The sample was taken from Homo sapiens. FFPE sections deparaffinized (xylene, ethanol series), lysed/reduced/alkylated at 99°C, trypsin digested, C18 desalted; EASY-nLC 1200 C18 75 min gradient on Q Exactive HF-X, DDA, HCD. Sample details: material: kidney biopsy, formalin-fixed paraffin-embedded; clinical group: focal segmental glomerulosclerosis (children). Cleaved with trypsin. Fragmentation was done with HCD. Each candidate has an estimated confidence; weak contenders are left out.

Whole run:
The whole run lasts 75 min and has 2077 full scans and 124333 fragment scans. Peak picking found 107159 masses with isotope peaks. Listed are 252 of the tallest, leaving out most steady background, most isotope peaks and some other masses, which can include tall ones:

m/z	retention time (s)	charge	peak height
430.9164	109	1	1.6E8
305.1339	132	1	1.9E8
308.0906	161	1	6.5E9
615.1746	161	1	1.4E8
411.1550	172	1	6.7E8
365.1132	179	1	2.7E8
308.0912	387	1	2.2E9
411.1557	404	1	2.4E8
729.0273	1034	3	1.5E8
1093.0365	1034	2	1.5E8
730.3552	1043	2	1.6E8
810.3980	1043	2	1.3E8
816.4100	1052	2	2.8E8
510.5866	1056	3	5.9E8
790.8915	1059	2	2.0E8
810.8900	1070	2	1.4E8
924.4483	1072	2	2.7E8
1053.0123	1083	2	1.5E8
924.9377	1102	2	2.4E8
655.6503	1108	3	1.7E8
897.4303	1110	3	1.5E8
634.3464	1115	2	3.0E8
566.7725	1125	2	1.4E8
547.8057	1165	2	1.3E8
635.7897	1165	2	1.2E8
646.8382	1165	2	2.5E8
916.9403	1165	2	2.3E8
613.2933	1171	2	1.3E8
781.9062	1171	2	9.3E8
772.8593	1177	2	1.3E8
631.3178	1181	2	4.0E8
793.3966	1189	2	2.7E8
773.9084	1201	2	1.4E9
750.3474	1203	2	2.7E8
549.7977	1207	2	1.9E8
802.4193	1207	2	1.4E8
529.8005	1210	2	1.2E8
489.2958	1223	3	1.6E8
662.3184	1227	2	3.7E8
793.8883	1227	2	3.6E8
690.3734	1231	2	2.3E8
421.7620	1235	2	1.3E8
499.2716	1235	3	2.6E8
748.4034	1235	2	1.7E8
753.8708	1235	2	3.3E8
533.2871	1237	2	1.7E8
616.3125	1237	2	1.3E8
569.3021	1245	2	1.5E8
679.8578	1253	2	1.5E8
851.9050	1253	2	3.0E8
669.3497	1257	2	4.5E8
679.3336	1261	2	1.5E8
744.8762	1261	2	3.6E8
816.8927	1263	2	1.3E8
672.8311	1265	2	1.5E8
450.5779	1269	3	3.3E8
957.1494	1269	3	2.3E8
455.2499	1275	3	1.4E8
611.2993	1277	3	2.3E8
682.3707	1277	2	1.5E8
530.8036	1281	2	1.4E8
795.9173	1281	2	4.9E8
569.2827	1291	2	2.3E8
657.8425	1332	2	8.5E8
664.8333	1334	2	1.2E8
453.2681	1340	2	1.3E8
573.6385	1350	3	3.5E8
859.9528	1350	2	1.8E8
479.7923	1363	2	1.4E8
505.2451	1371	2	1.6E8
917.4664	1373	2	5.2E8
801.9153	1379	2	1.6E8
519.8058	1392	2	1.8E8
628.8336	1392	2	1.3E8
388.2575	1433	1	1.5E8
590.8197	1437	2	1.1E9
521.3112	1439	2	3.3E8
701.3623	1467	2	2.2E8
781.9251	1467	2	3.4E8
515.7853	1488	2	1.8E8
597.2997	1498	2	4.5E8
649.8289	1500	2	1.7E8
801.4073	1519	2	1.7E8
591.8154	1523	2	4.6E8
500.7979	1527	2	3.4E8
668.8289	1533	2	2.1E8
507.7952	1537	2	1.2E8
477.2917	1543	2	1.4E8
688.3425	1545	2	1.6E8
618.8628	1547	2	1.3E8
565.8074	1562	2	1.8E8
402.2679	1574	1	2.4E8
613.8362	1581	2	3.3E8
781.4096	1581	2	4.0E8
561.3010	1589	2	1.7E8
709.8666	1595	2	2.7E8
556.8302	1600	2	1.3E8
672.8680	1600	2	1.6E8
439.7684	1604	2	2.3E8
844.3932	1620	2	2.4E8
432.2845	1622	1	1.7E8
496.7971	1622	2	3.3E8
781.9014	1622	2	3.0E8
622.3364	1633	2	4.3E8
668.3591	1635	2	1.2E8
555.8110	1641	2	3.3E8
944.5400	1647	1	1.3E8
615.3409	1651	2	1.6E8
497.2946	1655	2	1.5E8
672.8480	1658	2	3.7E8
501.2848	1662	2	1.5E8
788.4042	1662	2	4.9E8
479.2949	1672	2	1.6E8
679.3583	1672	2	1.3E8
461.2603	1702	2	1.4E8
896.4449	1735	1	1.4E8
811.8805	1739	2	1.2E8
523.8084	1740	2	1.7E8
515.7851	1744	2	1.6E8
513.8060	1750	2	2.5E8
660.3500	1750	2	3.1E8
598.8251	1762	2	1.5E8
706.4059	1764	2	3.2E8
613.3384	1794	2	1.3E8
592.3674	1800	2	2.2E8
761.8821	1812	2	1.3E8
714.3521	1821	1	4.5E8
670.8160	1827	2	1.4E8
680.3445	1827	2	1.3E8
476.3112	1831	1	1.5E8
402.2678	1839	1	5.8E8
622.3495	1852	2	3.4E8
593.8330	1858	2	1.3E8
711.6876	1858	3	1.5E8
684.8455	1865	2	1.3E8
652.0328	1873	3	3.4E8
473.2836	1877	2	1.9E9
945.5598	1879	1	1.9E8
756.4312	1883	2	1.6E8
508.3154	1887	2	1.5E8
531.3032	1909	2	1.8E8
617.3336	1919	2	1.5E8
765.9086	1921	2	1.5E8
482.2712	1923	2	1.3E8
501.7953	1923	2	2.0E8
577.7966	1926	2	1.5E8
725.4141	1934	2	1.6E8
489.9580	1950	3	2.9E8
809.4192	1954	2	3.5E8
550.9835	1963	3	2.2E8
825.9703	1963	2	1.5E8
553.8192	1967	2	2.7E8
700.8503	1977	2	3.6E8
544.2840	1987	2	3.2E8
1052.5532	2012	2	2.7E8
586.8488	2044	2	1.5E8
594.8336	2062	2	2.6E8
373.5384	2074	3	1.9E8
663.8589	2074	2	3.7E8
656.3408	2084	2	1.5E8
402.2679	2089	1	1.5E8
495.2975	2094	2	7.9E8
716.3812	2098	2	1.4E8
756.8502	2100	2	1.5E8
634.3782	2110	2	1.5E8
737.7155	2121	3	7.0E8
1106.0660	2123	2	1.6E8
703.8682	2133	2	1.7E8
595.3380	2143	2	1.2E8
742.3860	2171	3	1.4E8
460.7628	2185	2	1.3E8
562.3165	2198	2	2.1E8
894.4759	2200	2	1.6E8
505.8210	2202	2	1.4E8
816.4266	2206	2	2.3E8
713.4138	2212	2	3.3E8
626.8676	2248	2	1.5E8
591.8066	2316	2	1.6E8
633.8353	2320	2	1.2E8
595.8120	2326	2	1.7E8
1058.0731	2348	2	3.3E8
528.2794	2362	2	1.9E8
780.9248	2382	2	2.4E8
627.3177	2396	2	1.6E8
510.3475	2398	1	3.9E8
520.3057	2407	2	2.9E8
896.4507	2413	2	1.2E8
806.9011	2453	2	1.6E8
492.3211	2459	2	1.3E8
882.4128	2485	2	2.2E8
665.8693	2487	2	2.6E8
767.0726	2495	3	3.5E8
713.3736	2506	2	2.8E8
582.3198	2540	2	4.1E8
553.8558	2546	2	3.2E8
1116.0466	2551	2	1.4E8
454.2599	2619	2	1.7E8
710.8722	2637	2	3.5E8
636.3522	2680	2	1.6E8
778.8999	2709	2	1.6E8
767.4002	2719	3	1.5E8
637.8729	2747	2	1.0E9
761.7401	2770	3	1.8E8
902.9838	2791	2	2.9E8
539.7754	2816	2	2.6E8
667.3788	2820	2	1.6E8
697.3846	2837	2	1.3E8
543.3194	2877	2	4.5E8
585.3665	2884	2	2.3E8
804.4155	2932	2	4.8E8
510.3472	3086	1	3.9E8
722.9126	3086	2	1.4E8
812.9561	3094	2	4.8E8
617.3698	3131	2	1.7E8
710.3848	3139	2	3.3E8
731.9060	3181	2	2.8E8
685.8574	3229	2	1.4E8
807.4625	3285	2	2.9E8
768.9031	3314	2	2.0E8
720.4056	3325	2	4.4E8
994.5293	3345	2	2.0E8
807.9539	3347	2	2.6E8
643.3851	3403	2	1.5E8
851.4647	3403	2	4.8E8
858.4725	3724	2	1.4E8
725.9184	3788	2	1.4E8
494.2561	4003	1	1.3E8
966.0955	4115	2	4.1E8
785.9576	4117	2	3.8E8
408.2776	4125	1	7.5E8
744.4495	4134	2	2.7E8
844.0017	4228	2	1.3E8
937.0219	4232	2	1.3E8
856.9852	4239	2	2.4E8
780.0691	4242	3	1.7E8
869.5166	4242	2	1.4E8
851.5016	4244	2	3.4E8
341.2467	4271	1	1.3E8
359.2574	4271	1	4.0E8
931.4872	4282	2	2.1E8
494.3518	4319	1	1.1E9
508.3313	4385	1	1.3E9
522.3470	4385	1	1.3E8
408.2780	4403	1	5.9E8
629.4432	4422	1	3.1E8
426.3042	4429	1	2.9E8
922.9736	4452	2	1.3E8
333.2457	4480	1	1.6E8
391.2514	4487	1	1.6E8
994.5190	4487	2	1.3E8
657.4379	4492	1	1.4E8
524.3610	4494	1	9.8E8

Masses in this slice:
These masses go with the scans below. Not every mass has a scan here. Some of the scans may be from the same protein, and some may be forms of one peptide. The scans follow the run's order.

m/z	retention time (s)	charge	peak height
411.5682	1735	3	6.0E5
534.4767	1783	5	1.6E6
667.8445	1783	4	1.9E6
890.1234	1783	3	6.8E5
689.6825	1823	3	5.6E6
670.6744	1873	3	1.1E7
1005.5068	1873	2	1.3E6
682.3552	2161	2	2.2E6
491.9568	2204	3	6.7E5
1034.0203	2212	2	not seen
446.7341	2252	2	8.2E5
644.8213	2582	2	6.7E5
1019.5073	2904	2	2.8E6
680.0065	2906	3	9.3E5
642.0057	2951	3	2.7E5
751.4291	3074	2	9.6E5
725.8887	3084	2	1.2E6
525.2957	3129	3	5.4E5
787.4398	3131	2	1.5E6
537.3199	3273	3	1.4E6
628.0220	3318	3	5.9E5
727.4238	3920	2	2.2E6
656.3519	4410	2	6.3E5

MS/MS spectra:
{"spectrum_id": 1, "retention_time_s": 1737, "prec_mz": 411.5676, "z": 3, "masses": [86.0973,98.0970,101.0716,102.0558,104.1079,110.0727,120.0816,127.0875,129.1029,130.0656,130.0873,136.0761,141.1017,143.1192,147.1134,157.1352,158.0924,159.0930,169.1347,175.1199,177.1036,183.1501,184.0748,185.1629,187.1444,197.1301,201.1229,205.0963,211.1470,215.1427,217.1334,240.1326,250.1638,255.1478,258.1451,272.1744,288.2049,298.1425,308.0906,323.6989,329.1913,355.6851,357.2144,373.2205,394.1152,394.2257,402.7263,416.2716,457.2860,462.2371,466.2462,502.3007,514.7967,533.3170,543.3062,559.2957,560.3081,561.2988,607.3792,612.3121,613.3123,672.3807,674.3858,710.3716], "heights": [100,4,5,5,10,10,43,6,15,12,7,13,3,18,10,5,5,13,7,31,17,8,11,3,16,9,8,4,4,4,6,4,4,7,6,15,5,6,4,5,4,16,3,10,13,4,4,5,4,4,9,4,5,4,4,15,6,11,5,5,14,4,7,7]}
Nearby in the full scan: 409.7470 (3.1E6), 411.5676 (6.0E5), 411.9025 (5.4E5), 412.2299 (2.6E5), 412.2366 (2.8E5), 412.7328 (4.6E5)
Leading candidate: GFDK[+14.0157]VLWTPR [fairly high]
Identified fragments:
immonium L/I	86.10
immonium F	120.08
y1	175.12
a2	177.10
y2	272.17
y4	559.30
immonium W	159.09
b5	561.30
y3	373.22
b6	674.39
y2-NH3	255.15
internal-DK[+14.0157]	258.15
y1-NH3	158.09
y8 2+	514.80
y7 2+	457.29
y5	672.38
b2	205.10
b4	462.24
internal-DK[+14.0157]V	357.21

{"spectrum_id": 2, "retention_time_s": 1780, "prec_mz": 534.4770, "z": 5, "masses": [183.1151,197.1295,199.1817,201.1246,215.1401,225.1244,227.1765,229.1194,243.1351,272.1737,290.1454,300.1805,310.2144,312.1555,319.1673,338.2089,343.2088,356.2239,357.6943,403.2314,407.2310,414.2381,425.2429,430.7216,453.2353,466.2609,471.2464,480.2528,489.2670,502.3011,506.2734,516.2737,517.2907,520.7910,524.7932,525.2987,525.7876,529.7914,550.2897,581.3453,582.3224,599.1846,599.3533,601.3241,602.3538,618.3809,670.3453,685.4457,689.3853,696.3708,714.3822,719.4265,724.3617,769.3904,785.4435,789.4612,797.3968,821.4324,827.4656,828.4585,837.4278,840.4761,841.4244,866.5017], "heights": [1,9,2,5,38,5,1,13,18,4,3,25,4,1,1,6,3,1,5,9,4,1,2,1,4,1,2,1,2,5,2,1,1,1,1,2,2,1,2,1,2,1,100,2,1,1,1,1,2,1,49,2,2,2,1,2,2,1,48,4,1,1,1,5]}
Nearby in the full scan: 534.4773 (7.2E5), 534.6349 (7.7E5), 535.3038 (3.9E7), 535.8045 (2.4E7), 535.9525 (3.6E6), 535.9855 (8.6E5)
Leading candidate: LGISNHTHVVVYDGEHLGSFYAPR [fairly high]
Identified fragments:
y2	272.17
y3	343.21
y4	506.27
b9-H2O 2+	471.25
y7	797.40
b9 2+	480.25
b10 2+	529.79
b8 2+	430.72
b10-H2O 2+	520.79

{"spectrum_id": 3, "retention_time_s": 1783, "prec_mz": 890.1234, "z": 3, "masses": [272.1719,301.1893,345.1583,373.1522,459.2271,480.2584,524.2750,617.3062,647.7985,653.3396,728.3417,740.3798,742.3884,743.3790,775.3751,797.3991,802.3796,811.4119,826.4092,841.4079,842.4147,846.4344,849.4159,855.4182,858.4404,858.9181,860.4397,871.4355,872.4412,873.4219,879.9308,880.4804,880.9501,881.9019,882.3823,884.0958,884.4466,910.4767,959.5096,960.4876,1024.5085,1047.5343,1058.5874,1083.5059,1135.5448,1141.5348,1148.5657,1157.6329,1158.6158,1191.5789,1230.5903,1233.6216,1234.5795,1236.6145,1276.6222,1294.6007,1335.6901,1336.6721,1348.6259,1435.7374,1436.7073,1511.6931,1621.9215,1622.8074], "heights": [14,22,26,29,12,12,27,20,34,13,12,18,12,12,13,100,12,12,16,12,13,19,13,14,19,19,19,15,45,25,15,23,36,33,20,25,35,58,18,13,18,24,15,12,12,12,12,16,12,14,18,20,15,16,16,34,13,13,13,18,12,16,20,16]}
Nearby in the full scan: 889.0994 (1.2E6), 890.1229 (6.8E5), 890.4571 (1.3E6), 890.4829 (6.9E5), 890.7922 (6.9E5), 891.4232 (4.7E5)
Same neutral mass as scan 2, at another charge and at about the same time. The peaks in common include that scan's b9 2+, y2 and y7.
Leading candidate: LGISNHTHVVVYDGEHLGSFYAPR [high]
Identified fragments:
y7	797.40
y8	910.48
parent-NH3 3+	884.45
y9 2+	524.28
parent-H2O 3+	884.10
y9	1047.53
y11	1233.62
y11 2+	617.31
b8	860.44
b9	959.51
y6	740.38
b13	1435.74
y13	1511.69
b11	1157.63
b10	1058.59
b16-NH3 2+	871.44
b16 2+	879.93
y2	272.17
y15 2+	855.42
y12	1348.63
y5	653.34
b8-H2O	842.41
b15 2+	811.41
b9 2+	480.26

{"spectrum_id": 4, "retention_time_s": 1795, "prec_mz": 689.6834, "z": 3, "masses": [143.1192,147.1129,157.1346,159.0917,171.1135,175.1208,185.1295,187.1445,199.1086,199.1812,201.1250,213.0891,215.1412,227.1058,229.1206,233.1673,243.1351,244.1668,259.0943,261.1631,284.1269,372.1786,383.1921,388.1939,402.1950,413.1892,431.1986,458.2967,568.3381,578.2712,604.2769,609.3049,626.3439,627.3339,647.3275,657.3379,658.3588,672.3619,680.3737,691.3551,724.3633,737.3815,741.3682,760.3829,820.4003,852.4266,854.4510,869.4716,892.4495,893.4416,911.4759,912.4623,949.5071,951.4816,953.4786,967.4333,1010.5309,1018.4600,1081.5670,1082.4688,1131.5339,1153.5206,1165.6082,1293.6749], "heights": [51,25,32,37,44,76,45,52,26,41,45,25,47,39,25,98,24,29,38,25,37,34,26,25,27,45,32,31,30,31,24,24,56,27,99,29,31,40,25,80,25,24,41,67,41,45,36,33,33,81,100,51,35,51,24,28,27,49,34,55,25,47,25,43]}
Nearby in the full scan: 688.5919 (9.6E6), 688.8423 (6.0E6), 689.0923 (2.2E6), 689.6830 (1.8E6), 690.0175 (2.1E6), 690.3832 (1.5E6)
Leading candidate: FLGTEPEPDAVGLDSGH[+57.0215]IR [medium]
Identified fragments:
y8	911.48
y12 2+	647.33
a2	233.17
y8-H2O	893.44
y1	175.12
y14 2+	760.38
y5	626.34
y18-H2O 2+	951.48
y12	1293.67
y6	741.37
internal-PDA	284.13
y7	854.45
y10	1081.57
y9	1010.53
internal-PDAV	383.19
b2	261.16
y5-NH3	609.30

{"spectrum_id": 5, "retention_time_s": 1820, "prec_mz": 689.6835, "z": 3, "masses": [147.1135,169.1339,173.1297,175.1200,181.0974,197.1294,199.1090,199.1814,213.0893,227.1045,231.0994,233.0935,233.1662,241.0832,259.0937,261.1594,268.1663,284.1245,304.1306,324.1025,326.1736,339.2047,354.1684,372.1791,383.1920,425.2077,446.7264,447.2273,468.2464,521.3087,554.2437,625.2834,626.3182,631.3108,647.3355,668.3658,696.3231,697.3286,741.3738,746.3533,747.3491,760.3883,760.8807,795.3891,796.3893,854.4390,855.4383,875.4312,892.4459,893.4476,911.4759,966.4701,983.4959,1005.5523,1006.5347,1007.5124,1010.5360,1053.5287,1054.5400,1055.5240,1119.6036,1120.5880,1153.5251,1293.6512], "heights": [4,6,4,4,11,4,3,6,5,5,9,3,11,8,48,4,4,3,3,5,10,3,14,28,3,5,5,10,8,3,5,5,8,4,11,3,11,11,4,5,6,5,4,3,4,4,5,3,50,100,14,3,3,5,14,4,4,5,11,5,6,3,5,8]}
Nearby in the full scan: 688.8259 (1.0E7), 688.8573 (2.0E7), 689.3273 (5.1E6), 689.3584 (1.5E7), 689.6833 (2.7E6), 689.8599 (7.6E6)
Leading candidate: FLGTEPEPDAVGLDSGH[+57.0215]IR [low] or FLGTEPEPDAVGLD[+57.0215]SGHIR [very low]
Identified fragments under the best match:
y8-H2O	893.45
y8	911.48
y12 2+	647.34
a2	233.17
y8-H2O 2+	447.23
y12	1293.65
y14 2+	760.39
y6	741.37
y9	1010.54
y1	175.12
b2	261.16
y7	854.44
y16 2+	875.43
internal-PDAV	383.19
internal-PDA	284.12

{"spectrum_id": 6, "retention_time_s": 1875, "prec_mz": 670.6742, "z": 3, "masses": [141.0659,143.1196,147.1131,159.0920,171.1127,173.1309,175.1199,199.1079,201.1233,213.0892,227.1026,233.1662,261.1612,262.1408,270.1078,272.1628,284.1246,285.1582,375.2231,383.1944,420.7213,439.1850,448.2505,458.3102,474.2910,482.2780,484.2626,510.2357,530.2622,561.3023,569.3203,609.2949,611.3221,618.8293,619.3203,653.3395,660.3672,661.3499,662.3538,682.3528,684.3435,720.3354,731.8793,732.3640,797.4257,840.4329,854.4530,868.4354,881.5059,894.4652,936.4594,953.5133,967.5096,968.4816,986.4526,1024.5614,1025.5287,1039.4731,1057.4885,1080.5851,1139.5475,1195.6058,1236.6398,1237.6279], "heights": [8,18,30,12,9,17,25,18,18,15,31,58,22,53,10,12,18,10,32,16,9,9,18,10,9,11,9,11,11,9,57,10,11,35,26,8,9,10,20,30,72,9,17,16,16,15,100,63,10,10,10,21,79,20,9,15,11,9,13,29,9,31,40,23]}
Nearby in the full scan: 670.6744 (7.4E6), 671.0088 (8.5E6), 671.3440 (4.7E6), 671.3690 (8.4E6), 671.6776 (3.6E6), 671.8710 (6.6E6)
Leading candidate: FLGTEPEPDAVGLDSGHIR [high]
Identified fragments:
y8	854.45
y6	684.34
a2	233.17
y5	569.32
y12	1236.64
y12 2+	618.83
y1	175.12
b2	261.16
y9	953.51
internal-PDA	284.12
y14 2+	731.88
y7	797.43
internal-PDAV	383.19
y10	1024.56
b10	1057.49
internal-LGT	272.16
b5-H2O	530.26
y4	482.28
y5 2+	285.16
internal-PEPDAV	609.29
internal-PEPD	439.19
b10-H2O	1039.47
b9	986.45
y11-H2O 2+	561.30

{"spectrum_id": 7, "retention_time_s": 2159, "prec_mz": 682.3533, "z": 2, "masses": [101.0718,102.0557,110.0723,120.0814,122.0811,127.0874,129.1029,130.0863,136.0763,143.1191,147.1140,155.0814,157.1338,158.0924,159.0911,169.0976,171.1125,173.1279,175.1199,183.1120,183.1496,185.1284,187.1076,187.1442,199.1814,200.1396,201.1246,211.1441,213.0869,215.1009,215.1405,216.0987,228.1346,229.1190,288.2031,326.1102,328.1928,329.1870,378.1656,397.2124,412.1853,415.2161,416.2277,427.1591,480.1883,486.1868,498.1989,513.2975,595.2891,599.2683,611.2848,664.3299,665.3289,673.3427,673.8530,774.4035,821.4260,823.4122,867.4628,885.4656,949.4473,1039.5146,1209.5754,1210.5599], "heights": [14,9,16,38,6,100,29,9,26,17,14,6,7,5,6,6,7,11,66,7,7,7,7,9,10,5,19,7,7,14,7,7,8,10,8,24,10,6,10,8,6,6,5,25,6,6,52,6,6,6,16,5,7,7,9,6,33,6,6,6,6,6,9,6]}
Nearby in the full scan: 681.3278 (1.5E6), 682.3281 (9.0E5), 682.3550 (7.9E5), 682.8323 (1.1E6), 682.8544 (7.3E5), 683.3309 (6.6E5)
Leading candidate: VDLSQPLIATC[+47.9847]R [fairly high]
Identified fragments:
y1	175.12
y4	498.20
y7	821.43
y3	427.16
y2	326.11
y5	611.28
immonium Q	101.07
b2	215.10
b3	328.19
b4-H2O	397.21
a2	187.11
parent-H2O 2+	673.34
b4	415.22
y4-H2O	480.19
y1-NH3	158.09

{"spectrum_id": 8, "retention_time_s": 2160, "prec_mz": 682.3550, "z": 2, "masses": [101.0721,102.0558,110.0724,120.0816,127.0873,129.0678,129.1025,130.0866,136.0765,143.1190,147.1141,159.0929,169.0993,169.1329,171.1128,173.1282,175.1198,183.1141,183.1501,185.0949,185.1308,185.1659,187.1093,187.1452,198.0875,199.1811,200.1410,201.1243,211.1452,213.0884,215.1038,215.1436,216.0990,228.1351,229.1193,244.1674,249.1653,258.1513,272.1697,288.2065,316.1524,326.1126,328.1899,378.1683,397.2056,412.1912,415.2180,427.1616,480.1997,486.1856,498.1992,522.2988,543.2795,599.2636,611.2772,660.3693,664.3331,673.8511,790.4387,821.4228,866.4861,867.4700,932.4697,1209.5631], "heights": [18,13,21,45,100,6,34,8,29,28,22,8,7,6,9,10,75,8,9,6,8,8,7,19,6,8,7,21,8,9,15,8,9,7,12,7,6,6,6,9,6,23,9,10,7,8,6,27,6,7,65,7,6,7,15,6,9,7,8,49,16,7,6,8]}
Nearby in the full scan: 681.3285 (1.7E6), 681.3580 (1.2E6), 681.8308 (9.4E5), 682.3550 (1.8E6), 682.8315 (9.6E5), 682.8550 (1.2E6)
Same precursor as scan 7 and at about the same time. Recurring here: that scan's b3, b4, y1, y2, y3, y4, y5 and y7.
Leading candidate: VDLSQPLIATC[+47.9847]R [fairly high]
Identified fragments:
y1	175.12
y4	498.20
y7	821.42
y3	427.16
y2	326.11
immonium Q	101.07
b2	215.10
y5	611.28
b3	328.19
a2	187.11
b4-H2O	397.21
internal-DLS	316.15
b4	415.22
b5	543.28

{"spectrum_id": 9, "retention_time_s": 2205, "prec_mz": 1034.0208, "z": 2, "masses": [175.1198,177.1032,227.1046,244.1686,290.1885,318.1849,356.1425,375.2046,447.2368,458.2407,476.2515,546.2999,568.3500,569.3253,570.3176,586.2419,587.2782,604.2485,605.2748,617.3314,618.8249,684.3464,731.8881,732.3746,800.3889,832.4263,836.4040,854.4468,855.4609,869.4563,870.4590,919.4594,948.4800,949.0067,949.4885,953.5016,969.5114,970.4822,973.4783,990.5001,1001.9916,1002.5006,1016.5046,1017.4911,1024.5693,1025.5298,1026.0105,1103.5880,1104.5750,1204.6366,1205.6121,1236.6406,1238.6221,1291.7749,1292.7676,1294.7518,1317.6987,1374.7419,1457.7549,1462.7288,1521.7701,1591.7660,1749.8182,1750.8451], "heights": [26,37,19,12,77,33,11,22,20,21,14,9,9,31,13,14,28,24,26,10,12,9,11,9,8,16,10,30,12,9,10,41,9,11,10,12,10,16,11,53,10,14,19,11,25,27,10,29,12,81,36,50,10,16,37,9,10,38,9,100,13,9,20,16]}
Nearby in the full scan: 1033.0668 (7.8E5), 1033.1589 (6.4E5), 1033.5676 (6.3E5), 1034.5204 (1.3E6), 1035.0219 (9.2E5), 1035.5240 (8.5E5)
Against scan 6, this peptide measures about 57.03 Da heavier. Shared peaks include that scan's y1, y5, y6, y8, y9, y10, y12 and y12 2+. Shifted by that mass: scan 6's b2 to 318.18.
Leading candidate: [+57.0215]-FLGTEPEPDAVGLDSGHIR [medium]
Identified fragments:
y14	1462.73
a2	290.19
y12	1236.64
a1	177.10
b2	318.18
y5	569.33
y8	854.45
b5-H2O	587.28
y1	175.12
y10	1024.57
b3	375.20
b4-H2O	458.24
y17	1749.82
internal-EP	227.10
b4	476.25
y9	953.50
y12 2+	618.82
y6	684.35
y15	1591.77

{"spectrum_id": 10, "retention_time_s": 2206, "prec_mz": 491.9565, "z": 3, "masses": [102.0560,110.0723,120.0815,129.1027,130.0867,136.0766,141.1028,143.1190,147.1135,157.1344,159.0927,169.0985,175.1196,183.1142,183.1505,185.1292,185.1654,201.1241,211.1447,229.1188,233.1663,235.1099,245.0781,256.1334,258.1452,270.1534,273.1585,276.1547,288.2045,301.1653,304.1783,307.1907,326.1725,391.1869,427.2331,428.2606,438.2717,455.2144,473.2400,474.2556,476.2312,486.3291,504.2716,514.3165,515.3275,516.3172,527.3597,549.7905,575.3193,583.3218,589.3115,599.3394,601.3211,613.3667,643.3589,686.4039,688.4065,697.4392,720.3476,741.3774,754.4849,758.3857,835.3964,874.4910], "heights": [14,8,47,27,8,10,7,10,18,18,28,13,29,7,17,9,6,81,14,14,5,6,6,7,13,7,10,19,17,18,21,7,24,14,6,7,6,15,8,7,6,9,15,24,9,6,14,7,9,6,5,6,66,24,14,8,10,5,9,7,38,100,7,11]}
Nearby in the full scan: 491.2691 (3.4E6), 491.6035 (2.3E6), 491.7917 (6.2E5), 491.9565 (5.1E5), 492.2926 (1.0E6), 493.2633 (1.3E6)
Leading candidate: ALVSTKWLAESIR [fairly high]
Identified fragments:
y1	175.12
immonium W	159.09
a2	157.13
y2	288.20
y4	504.27
immonium E	102.06
y7	874.49
y6	688.41
y5	575.32
b2	185.13
Another precursor seems to contribute: RFPLEDIPLDEK, charge 3, m/z 491.27; its peaks: y1 147.11, y2 276.15, b2 304.18, y3 391.19, b4 514.32, y5 601.32, b5 643.36, b6 758.39

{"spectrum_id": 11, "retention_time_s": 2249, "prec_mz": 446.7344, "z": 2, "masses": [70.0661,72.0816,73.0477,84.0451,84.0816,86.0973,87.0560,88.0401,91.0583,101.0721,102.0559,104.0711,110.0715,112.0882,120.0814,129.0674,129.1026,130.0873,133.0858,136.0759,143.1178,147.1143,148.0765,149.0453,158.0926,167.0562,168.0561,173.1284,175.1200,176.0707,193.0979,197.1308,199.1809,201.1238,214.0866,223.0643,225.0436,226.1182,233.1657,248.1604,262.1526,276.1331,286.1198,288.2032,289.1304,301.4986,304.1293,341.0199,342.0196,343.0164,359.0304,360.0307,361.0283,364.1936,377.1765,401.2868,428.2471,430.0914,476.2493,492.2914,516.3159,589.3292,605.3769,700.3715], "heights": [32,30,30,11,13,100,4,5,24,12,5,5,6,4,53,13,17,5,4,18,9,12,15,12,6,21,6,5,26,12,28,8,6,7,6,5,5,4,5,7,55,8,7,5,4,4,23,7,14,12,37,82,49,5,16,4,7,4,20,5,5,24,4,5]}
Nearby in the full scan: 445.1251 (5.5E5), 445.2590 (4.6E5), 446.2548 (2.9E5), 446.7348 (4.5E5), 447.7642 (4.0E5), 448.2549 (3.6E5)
Leading candidate: [+27.9949]-FQLVDSR [fairly high]
Identified fragments:
immonium L/I	86.10
y2	262.15
immonium F	120.08
immonium V	72.08
y1	175.12
y5	589.33
b2	304.13
y4	476.25
y3	377.18
a1	148.08
b1	176.07
immonium Q	101.07
immonium Q-NH3	84.05
a2	276.13
b2-H2O	286.12
y1-NH3	158.09
y6-NH3	700.37
immonium D	88.04
immonium R-NH3	112.09

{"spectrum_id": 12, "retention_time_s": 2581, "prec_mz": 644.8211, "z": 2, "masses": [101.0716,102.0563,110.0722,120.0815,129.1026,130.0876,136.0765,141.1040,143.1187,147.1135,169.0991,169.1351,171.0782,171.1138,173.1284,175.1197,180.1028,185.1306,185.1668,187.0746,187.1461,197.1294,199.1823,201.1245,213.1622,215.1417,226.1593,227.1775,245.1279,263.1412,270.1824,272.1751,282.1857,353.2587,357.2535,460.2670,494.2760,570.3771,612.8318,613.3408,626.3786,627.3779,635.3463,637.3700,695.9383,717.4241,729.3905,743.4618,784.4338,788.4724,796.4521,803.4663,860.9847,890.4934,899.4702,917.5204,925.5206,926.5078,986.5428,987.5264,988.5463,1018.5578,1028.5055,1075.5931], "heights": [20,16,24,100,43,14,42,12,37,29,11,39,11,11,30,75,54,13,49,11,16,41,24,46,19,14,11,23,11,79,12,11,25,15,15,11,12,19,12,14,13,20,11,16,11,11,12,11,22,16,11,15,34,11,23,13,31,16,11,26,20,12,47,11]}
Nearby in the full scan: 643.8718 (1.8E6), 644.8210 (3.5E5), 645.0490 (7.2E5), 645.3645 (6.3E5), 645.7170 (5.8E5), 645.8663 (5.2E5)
Leading candidate: IM[+15.9949]EDFTTFLR [high]
Identified fragments:
immonium F	120.08
y1	175.12
y8	1028.51
b2-CH4SO	197.13
y7	899.47
y6	784.43
y5	637.37
immonium E	102.06

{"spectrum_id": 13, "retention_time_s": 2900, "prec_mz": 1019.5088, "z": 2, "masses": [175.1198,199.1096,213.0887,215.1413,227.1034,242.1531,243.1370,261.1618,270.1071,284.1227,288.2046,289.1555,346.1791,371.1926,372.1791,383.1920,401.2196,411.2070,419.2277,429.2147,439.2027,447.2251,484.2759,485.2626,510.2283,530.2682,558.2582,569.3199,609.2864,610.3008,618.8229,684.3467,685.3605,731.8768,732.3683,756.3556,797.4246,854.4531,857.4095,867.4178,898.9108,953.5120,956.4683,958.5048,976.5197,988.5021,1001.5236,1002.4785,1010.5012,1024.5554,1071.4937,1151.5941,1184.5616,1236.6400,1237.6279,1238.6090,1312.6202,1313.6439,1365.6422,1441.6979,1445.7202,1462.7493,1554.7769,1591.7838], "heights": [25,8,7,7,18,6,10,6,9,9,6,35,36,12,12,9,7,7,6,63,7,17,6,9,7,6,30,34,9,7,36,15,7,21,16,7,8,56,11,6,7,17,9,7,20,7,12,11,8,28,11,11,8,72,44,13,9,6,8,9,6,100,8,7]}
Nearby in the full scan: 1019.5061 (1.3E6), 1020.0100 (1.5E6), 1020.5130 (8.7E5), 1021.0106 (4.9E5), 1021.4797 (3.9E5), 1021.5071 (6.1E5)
Against scan 6, this peptide measures about 28.00 Da heavier. Shared peaks include that scan's y6, y7, y8, y9, y10, y12, y12 2+ and y14 2+. Moved by the same mass: that scan's b2 to 289.16.
Leading candidate: [+27.9949]-FLGTEPEPDAVGLDSGHIR [fairly high]
Identified fragments:
y14	1462.75
y12	1236.64
b4-H2O	429.21
y8	854.45
y12 2+	618.82
b3	346.18
b2	289.16
y5	569.32
b5-H2O	558.26
y10	1024.56
y1	175.12
y14 2+	731.88
internal-EP	227.10
b4	447.23
y9	953.51
y6	684.35
internal-PDAV	383.19
b11	1184.56
internal-EP-CO	199.11
parent-H2O 2+	1010.50
y7	797.42
y15	1591.78
internal-PD	213.09
y12-NH3 2+	610.30
y2	288.20
y14-NH3	1445.72
a2	261.16

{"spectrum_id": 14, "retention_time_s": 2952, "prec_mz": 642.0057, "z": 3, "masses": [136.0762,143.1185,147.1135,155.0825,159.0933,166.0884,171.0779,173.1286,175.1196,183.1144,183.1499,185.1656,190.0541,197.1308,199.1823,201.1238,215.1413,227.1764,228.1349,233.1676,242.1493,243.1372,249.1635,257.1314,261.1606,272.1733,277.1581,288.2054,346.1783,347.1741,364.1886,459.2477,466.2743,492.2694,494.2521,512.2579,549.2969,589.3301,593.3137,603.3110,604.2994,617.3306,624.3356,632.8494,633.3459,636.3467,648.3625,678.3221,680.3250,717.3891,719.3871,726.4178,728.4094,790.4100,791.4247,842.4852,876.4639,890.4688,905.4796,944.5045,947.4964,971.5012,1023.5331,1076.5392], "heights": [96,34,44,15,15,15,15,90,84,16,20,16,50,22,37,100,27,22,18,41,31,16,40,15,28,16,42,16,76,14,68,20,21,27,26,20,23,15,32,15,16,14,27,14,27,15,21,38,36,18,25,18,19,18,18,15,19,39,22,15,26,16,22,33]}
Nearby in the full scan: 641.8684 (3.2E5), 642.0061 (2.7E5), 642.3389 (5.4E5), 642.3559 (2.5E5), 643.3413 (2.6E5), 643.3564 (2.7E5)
Leading candidate: SLEELQIGTYANIAM[+15.9949]VR [fairly high]
Identified fragments:
b2	201.12
immonium Y	136.08
a2	173.13
y1	175.12
y4	492.27
y6	719.39
y7	790.41
b9	971.50
y11-NH3 2+	604.30
b2-H2O	183.11

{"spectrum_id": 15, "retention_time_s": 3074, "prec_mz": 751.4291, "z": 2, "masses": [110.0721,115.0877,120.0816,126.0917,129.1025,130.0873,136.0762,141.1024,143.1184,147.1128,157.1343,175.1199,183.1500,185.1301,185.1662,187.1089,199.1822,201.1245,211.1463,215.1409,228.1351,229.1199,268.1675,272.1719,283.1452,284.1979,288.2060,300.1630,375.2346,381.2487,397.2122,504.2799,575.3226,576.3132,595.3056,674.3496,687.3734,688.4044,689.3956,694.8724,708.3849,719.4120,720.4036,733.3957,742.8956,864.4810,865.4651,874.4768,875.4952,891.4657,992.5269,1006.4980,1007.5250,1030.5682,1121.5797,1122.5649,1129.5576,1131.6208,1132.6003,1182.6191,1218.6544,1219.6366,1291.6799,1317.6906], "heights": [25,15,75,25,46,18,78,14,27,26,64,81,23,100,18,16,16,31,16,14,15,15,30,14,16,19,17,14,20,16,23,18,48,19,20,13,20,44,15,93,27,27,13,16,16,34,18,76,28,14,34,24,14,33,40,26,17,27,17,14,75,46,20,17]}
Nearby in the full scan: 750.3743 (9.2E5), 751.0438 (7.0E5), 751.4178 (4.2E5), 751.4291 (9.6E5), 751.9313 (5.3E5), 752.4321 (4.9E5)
Compared with scan 10, the neutral mass is about 28.00 Da heavier. Shared peaks include scan 10's b2, y1, y2, y4, y5, y6 and y7.
Leading candidate: ALVSTK[+27.9949]WLAESIR [fairly high]
Identified fragments:
b2	185.13
y1	175.12
y7	874.48
y10	1218.65
a2	157.13
y5	575.32
y6	688.40
y8	1030.57
y9	1131.62
y3	375.23
b3	284.20
y4	504.28
y2	288.21
y11	1317.69
parent-NH3 2+	742.90

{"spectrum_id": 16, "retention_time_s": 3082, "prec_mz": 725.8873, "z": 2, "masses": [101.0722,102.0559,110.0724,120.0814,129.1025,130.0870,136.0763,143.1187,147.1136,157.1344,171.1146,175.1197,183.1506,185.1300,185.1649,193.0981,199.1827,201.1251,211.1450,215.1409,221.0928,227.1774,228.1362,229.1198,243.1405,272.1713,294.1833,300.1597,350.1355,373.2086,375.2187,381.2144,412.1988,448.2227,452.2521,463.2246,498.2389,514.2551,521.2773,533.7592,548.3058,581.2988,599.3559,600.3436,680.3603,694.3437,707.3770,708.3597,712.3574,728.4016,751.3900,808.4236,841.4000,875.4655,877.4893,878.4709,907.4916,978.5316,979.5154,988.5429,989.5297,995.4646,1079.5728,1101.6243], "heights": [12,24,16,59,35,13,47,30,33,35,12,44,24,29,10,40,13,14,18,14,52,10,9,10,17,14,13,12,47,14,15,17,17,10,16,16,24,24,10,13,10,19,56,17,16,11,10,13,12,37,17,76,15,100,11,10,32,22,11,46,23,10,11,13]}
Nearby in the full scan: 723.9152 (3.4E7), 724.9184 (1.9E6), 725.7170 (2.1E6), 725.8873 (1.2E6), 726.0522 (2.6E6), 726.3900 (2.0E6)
Leading candidate: GYELLFQ[+0.9840]PEVVR [high]
Identified fragments:
y7	875.47
immonium F	120.08
y5	599.36
b2	221.09
b3	350.14
immonium Y	136.08
y8	988.54
y1	175.12
a2	193.10
y6	728.40
immonium E	102.06
b4	463.22
y9	1101.62

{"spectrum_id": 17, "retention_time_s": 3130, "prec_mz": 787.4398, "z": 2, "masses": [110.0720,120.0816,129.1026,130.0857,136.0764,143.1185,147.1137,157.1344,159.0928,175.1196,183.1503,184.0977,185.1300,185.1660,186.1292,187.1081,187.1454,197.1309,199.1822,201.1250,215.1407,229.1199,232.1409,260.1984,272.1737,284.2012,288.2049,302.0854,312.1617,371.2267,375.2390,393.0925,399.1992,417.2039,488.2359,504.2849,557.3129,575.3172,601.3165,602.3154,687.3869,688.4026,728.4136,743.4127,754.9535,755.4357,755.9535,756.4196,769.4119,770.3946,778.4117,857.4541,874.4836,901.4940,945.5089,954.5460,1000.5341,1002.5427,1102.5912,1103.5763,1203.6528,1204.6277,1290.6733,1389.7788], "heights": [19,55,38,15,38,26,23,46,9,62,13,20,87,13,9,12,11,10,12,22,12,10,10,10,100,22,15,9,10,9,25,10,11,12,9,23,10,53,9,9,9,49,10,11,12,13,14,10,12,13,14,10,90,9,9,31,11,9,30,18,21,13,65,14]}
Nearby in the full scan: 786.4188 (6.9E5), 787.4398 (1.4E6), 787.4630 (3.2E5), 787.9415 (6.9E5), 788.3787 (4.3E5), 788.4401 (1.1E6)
Against scan 10, this peptide measures about 100.02 Da heavier. Shared peaks include that scan's b2, y1, y2, y5, y6 and y7.
Leading candidate: ALVSTK[+100.0160]WLAESIR [fairly high]
Identified fragments:
y7	874.48
b2	185.13
y10	1290.67
y1	175.12
y5	575.32
y6	688.40
a2	157.13
y8	1102.59
y3	375.24
y4	504.28
internal-SI	201.13
b3	284.20
y9	1203.65
y2	288.20
internal-STK[+100.0160]	417.20
internal-VS	187.11
y12-NH3 2+	743.41
y7-NH3	857.45
y5-H2O	557.31
y9 2+	602.32
b4	371.23
immonium W	159.09

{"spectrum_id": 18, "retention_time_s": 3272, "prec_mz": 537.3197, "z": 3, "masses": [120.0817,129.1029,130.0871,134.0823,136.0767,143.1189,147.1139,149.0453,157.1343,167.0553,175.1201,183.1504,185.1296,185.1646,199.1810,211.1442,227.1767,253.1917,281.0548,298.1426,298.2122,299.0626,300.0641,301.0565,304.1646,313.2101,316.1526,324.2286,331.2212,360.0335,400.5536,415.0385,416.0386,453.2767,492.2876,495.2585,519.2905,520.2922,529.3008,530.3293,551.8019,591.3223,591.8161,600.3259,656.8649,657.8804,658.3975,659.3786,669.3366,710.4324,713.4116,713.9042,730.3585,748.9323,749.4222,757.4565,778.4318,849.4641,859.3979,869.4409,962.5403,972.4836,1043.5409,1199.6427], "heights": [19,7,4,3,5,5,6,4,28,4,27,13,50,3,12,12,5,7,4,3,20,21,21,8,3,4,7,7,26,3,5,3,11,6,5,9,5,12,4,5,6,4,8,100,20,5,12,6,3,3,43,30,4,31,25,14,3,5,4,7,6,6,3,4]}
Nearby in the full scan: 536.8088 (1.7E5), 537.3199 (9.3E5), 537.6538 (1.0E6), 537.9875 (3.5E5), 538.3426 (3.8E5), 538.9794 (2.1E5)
Leading candidate: IALLPLLQ[+0.9840]AETDRR [fairly high]
Identified fragments:
y10 2+	600.33
b2	185.13
y12 2+	713.41
y13 2+	748.93
a2	157.13
y1	175.12
y2	331.22
y11 2+	656.86
b3	298.21
internal-LP-CO	183.15
internal-LP	211.14
internal-LL-CO	199.18
y8 2+	495.26
y10-NH3 2+	591.82
internal-LLP	324.23
y8-NH3	972.48
internal-PLLQ[+0.9840]	453.28
y9 2+	551.80
internal-LL	227.18
y6-NH3	730.36
y7-NH3	859.40
y10-H2O 2+	591.32
y2-H2O	313.21
y10	1199.64

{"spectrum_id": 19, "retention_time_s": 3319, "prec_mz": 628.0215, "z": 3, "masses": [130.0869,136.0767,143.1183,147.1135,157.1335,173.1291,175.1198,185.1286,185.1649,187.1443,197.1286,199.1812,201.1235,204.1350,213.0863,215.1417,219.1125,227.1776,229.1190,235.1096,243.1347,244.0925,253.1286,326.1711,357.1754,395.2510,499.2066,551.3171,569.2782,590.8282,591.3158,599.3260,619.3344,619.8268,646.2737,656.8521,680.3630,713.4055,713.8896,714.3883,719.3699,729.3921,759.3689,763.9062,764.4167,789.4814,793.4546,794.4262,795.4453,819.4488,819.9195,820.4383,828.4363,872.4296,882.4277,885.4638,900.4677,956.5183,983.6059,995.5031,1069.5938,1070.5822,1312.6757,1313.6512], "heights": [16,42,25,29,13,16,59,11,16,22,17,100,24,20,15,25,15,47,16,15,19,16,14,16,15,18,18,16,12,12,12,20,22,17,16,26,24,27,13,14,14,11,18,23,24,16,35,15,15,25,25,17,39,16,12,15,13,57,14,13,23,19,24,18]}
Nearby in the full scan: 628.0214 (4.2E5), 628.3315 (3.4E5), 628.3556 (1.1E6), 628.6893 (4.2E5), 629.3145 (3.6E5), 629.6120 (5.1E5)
Leading candidate: LLETIDQLYLEYAK[+14.0157]R [medium] or LLETIDQLYLE[+14.0157]YAKR [very low]
Identified fragments under the best match:
a2	199.18
y1	175.12
y7	956.52
b2	227.18
immonium Y	136.08
y13 2+	828.44
y6	793.45
y10 2+	656.85
y13-NH3 2+	819.92
y5	680.36
y10	1312.68
y12 2+	763.91
y8	1069.59
y9 2+	599.33
internal-IDQ	357.18
y9-NH3 2+	590.83

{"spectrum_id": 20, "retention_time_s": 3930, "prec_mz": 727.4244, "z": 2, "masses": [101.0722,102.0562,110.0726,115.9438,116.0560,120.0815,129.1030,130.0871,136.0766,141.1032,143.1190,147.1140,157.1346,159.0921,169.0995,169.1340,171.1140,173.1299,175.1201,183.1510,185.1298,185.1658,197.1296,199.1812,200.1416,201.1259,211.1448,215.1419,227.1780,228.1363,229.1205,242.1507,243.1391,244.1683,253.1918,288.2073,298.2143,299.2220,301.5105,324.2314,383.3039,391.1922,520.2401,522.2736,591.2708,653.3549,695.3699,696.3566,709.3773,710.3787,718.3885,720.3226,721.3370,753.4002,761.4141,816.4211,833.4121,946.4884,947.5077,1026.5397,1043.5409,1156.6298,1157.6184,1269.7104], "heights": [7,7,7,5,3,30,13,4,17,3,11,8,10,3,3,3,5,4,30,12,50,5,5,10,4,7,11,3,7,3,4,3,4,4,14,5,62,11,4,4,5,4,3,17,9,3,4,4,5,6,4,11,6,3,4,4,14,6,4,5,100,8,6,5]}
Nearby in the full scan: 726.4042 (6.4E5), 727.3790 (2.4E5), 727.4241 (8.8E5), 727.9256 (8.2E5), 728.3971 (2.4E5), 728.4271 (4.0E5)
Relative to scan 18, this peptide measures about 156.10 Da lighter. The peaks in common include that scan's b2, b3 and y1. Moved by the same mass, divided by the ion's charge: that scan's y10 to 1043.54 (y9 here), y10 2+ to 522.27 (y9 2+ here).
Leading candidate: IALLPLLQ[+0.9840]AETDR [high]
Identified fragments:
y9	1043.54
b3	298.21
b2	185.13
y1	175.12
y9 2+	522.27
y7	833.41
internal-LP-CO	183.15
internal-LP	211.14
y6	720.32
a2	157.13
internal-LL-CO	199.18
y5	591.27
y10	1156.63
internal-LL	227.18
immonium E	102.06
y8	946.49
y11	1269.71
y3	391.19
internal-LLP	324.23
y4	520.24
internal-PLLQ[+0.9840]AE	653.35

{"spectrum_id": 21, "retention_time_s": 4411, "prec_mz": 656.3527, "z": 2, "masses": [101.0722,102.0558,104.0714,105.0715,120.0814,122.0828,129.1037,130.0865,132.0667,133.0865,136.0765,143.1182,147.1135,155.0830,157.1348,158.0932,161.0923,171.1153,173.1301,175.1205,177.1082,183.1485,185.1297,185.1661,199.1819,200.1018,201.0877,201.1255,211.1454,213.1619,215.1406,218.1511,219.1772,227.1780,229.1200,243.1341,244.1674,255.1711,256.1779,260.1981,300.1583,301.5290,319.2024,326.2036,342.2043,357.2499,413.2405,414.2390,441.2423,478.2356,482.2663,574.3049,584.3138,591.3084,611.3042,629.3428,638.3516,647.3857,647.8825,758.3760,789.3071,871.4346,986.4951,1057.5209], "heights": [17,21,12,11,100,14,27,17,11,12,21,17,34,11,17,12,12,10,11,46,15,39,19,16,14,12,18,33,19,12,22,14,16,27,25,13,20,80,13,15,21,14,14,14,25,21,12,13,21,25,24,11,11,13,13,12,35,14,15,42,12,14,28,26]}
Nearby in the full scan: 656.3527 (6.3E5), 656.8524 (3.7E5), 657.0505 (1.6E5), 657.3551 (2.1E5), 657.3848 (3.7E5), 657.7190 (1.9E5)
Leading candidate: [+27.9949]-IIADIFEYTAK [fairly high]
Identified fragments:
immonium F	120.08
b2	255.17
y6	758.38
y1	147.11
y2-NH3	201.13
y8	986.50
y1-H2O	129.10
a2	227.18
y9	1057.52
y4	482.27
internal-IAD	300.16
immonium E	102.06
immonium Y	136.08
b4	441.24
y1-NH3	130.09
b3	326.20
y3	319.20
y2	218.15
y5	611.30
a4	413.24

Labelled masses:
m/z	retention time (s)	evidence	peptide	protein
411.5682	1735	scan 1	GFDK[+14.0157]VLWTPR	GALM
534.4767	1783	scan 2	LGISNHTHVVVYDGEHLGSFYAPR	TST
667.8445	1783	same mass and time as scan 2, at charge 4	LGISNHTHVVVYDGEHLGSFYAPR	TST
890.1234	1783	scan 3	LGISNHTHVVVYDGEHLGSFYAPR	TST
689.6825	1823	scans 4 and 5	FLGTEPEPDAVGLDSGH[+57.0215]IR (uncertain)	TST, if the peptide is right
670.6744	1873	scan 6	FLGTEPEPDAVGLDSGHIR	TST
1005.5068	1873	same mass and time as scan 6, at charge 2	FLGTEPEPDAVGLDSGHIR	TST
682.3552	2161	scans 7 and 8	VDLSQPLIATC[+47.9847]R	TST
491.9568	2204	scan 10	ALVSTKWLAESIR	TST
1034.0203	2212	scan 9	[+57.0215]-FLGTEPEPDAVGLDSGHIR (uncertain)	TST, if the peptide is right
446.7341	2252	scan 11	[+27.9949]-FQLVDSR	TST
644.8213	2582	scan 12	IM[+15.9949]EDFTTFLR	DDX60
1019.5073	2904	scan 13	[+27.9949]-FLGTEPEPDAVGLDSGHIR	TST
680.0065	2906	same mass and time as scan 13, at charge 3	[+27.9949]-FLGTEPEPDAVGLDSGHIR	TST
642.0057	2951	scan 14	SLEELQIGTYANIAM[+15.9949]VR	PRKAG1
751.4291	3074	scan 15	ALVSTK[+27.9949]WLAESIR	TST
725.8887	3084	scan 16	GYELLFQ[+0.9840]PEVVR	CTNND1
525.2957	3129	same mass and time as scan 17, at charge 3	ALVSTK[+100.0160]WLAESIR	TST
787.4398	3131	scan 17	ALVSTK[+100.0160]WLAESIR	TST
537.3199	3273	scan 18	IALLPLLQ[+0.9840]AETDRR	NDUFA13
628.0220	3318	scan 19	LLETIDQLYLEYAK[+14.0157]R (site uncertain)	ACTN1
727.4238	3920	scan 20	IALLPLLQ[+0.9840]AETDR	NDUFA13
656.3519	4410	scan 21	[+27.9949]-IIADIFEYTAK	MMUT

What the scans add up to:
- Scans 2, 3, 6, 7, 8, 10, 11, 13, 15 and 17: 5 peptides of Thiosulfate sulfurtransferase (TST, Q16762). These scans cover residues 9-21, 88-111, 177-183, 188-206 and 238-249 of its 297 residues. Scans 4, 5 and 9 may belong here too.
- Scans 18 and 20: 2 peptides of NADH dehydrogenase [ubiquinone] 1 alpha subcomplex subunit 13 (NDUFA13, Q9P0J0). These scans cover residues 69-82 of its 144 residues.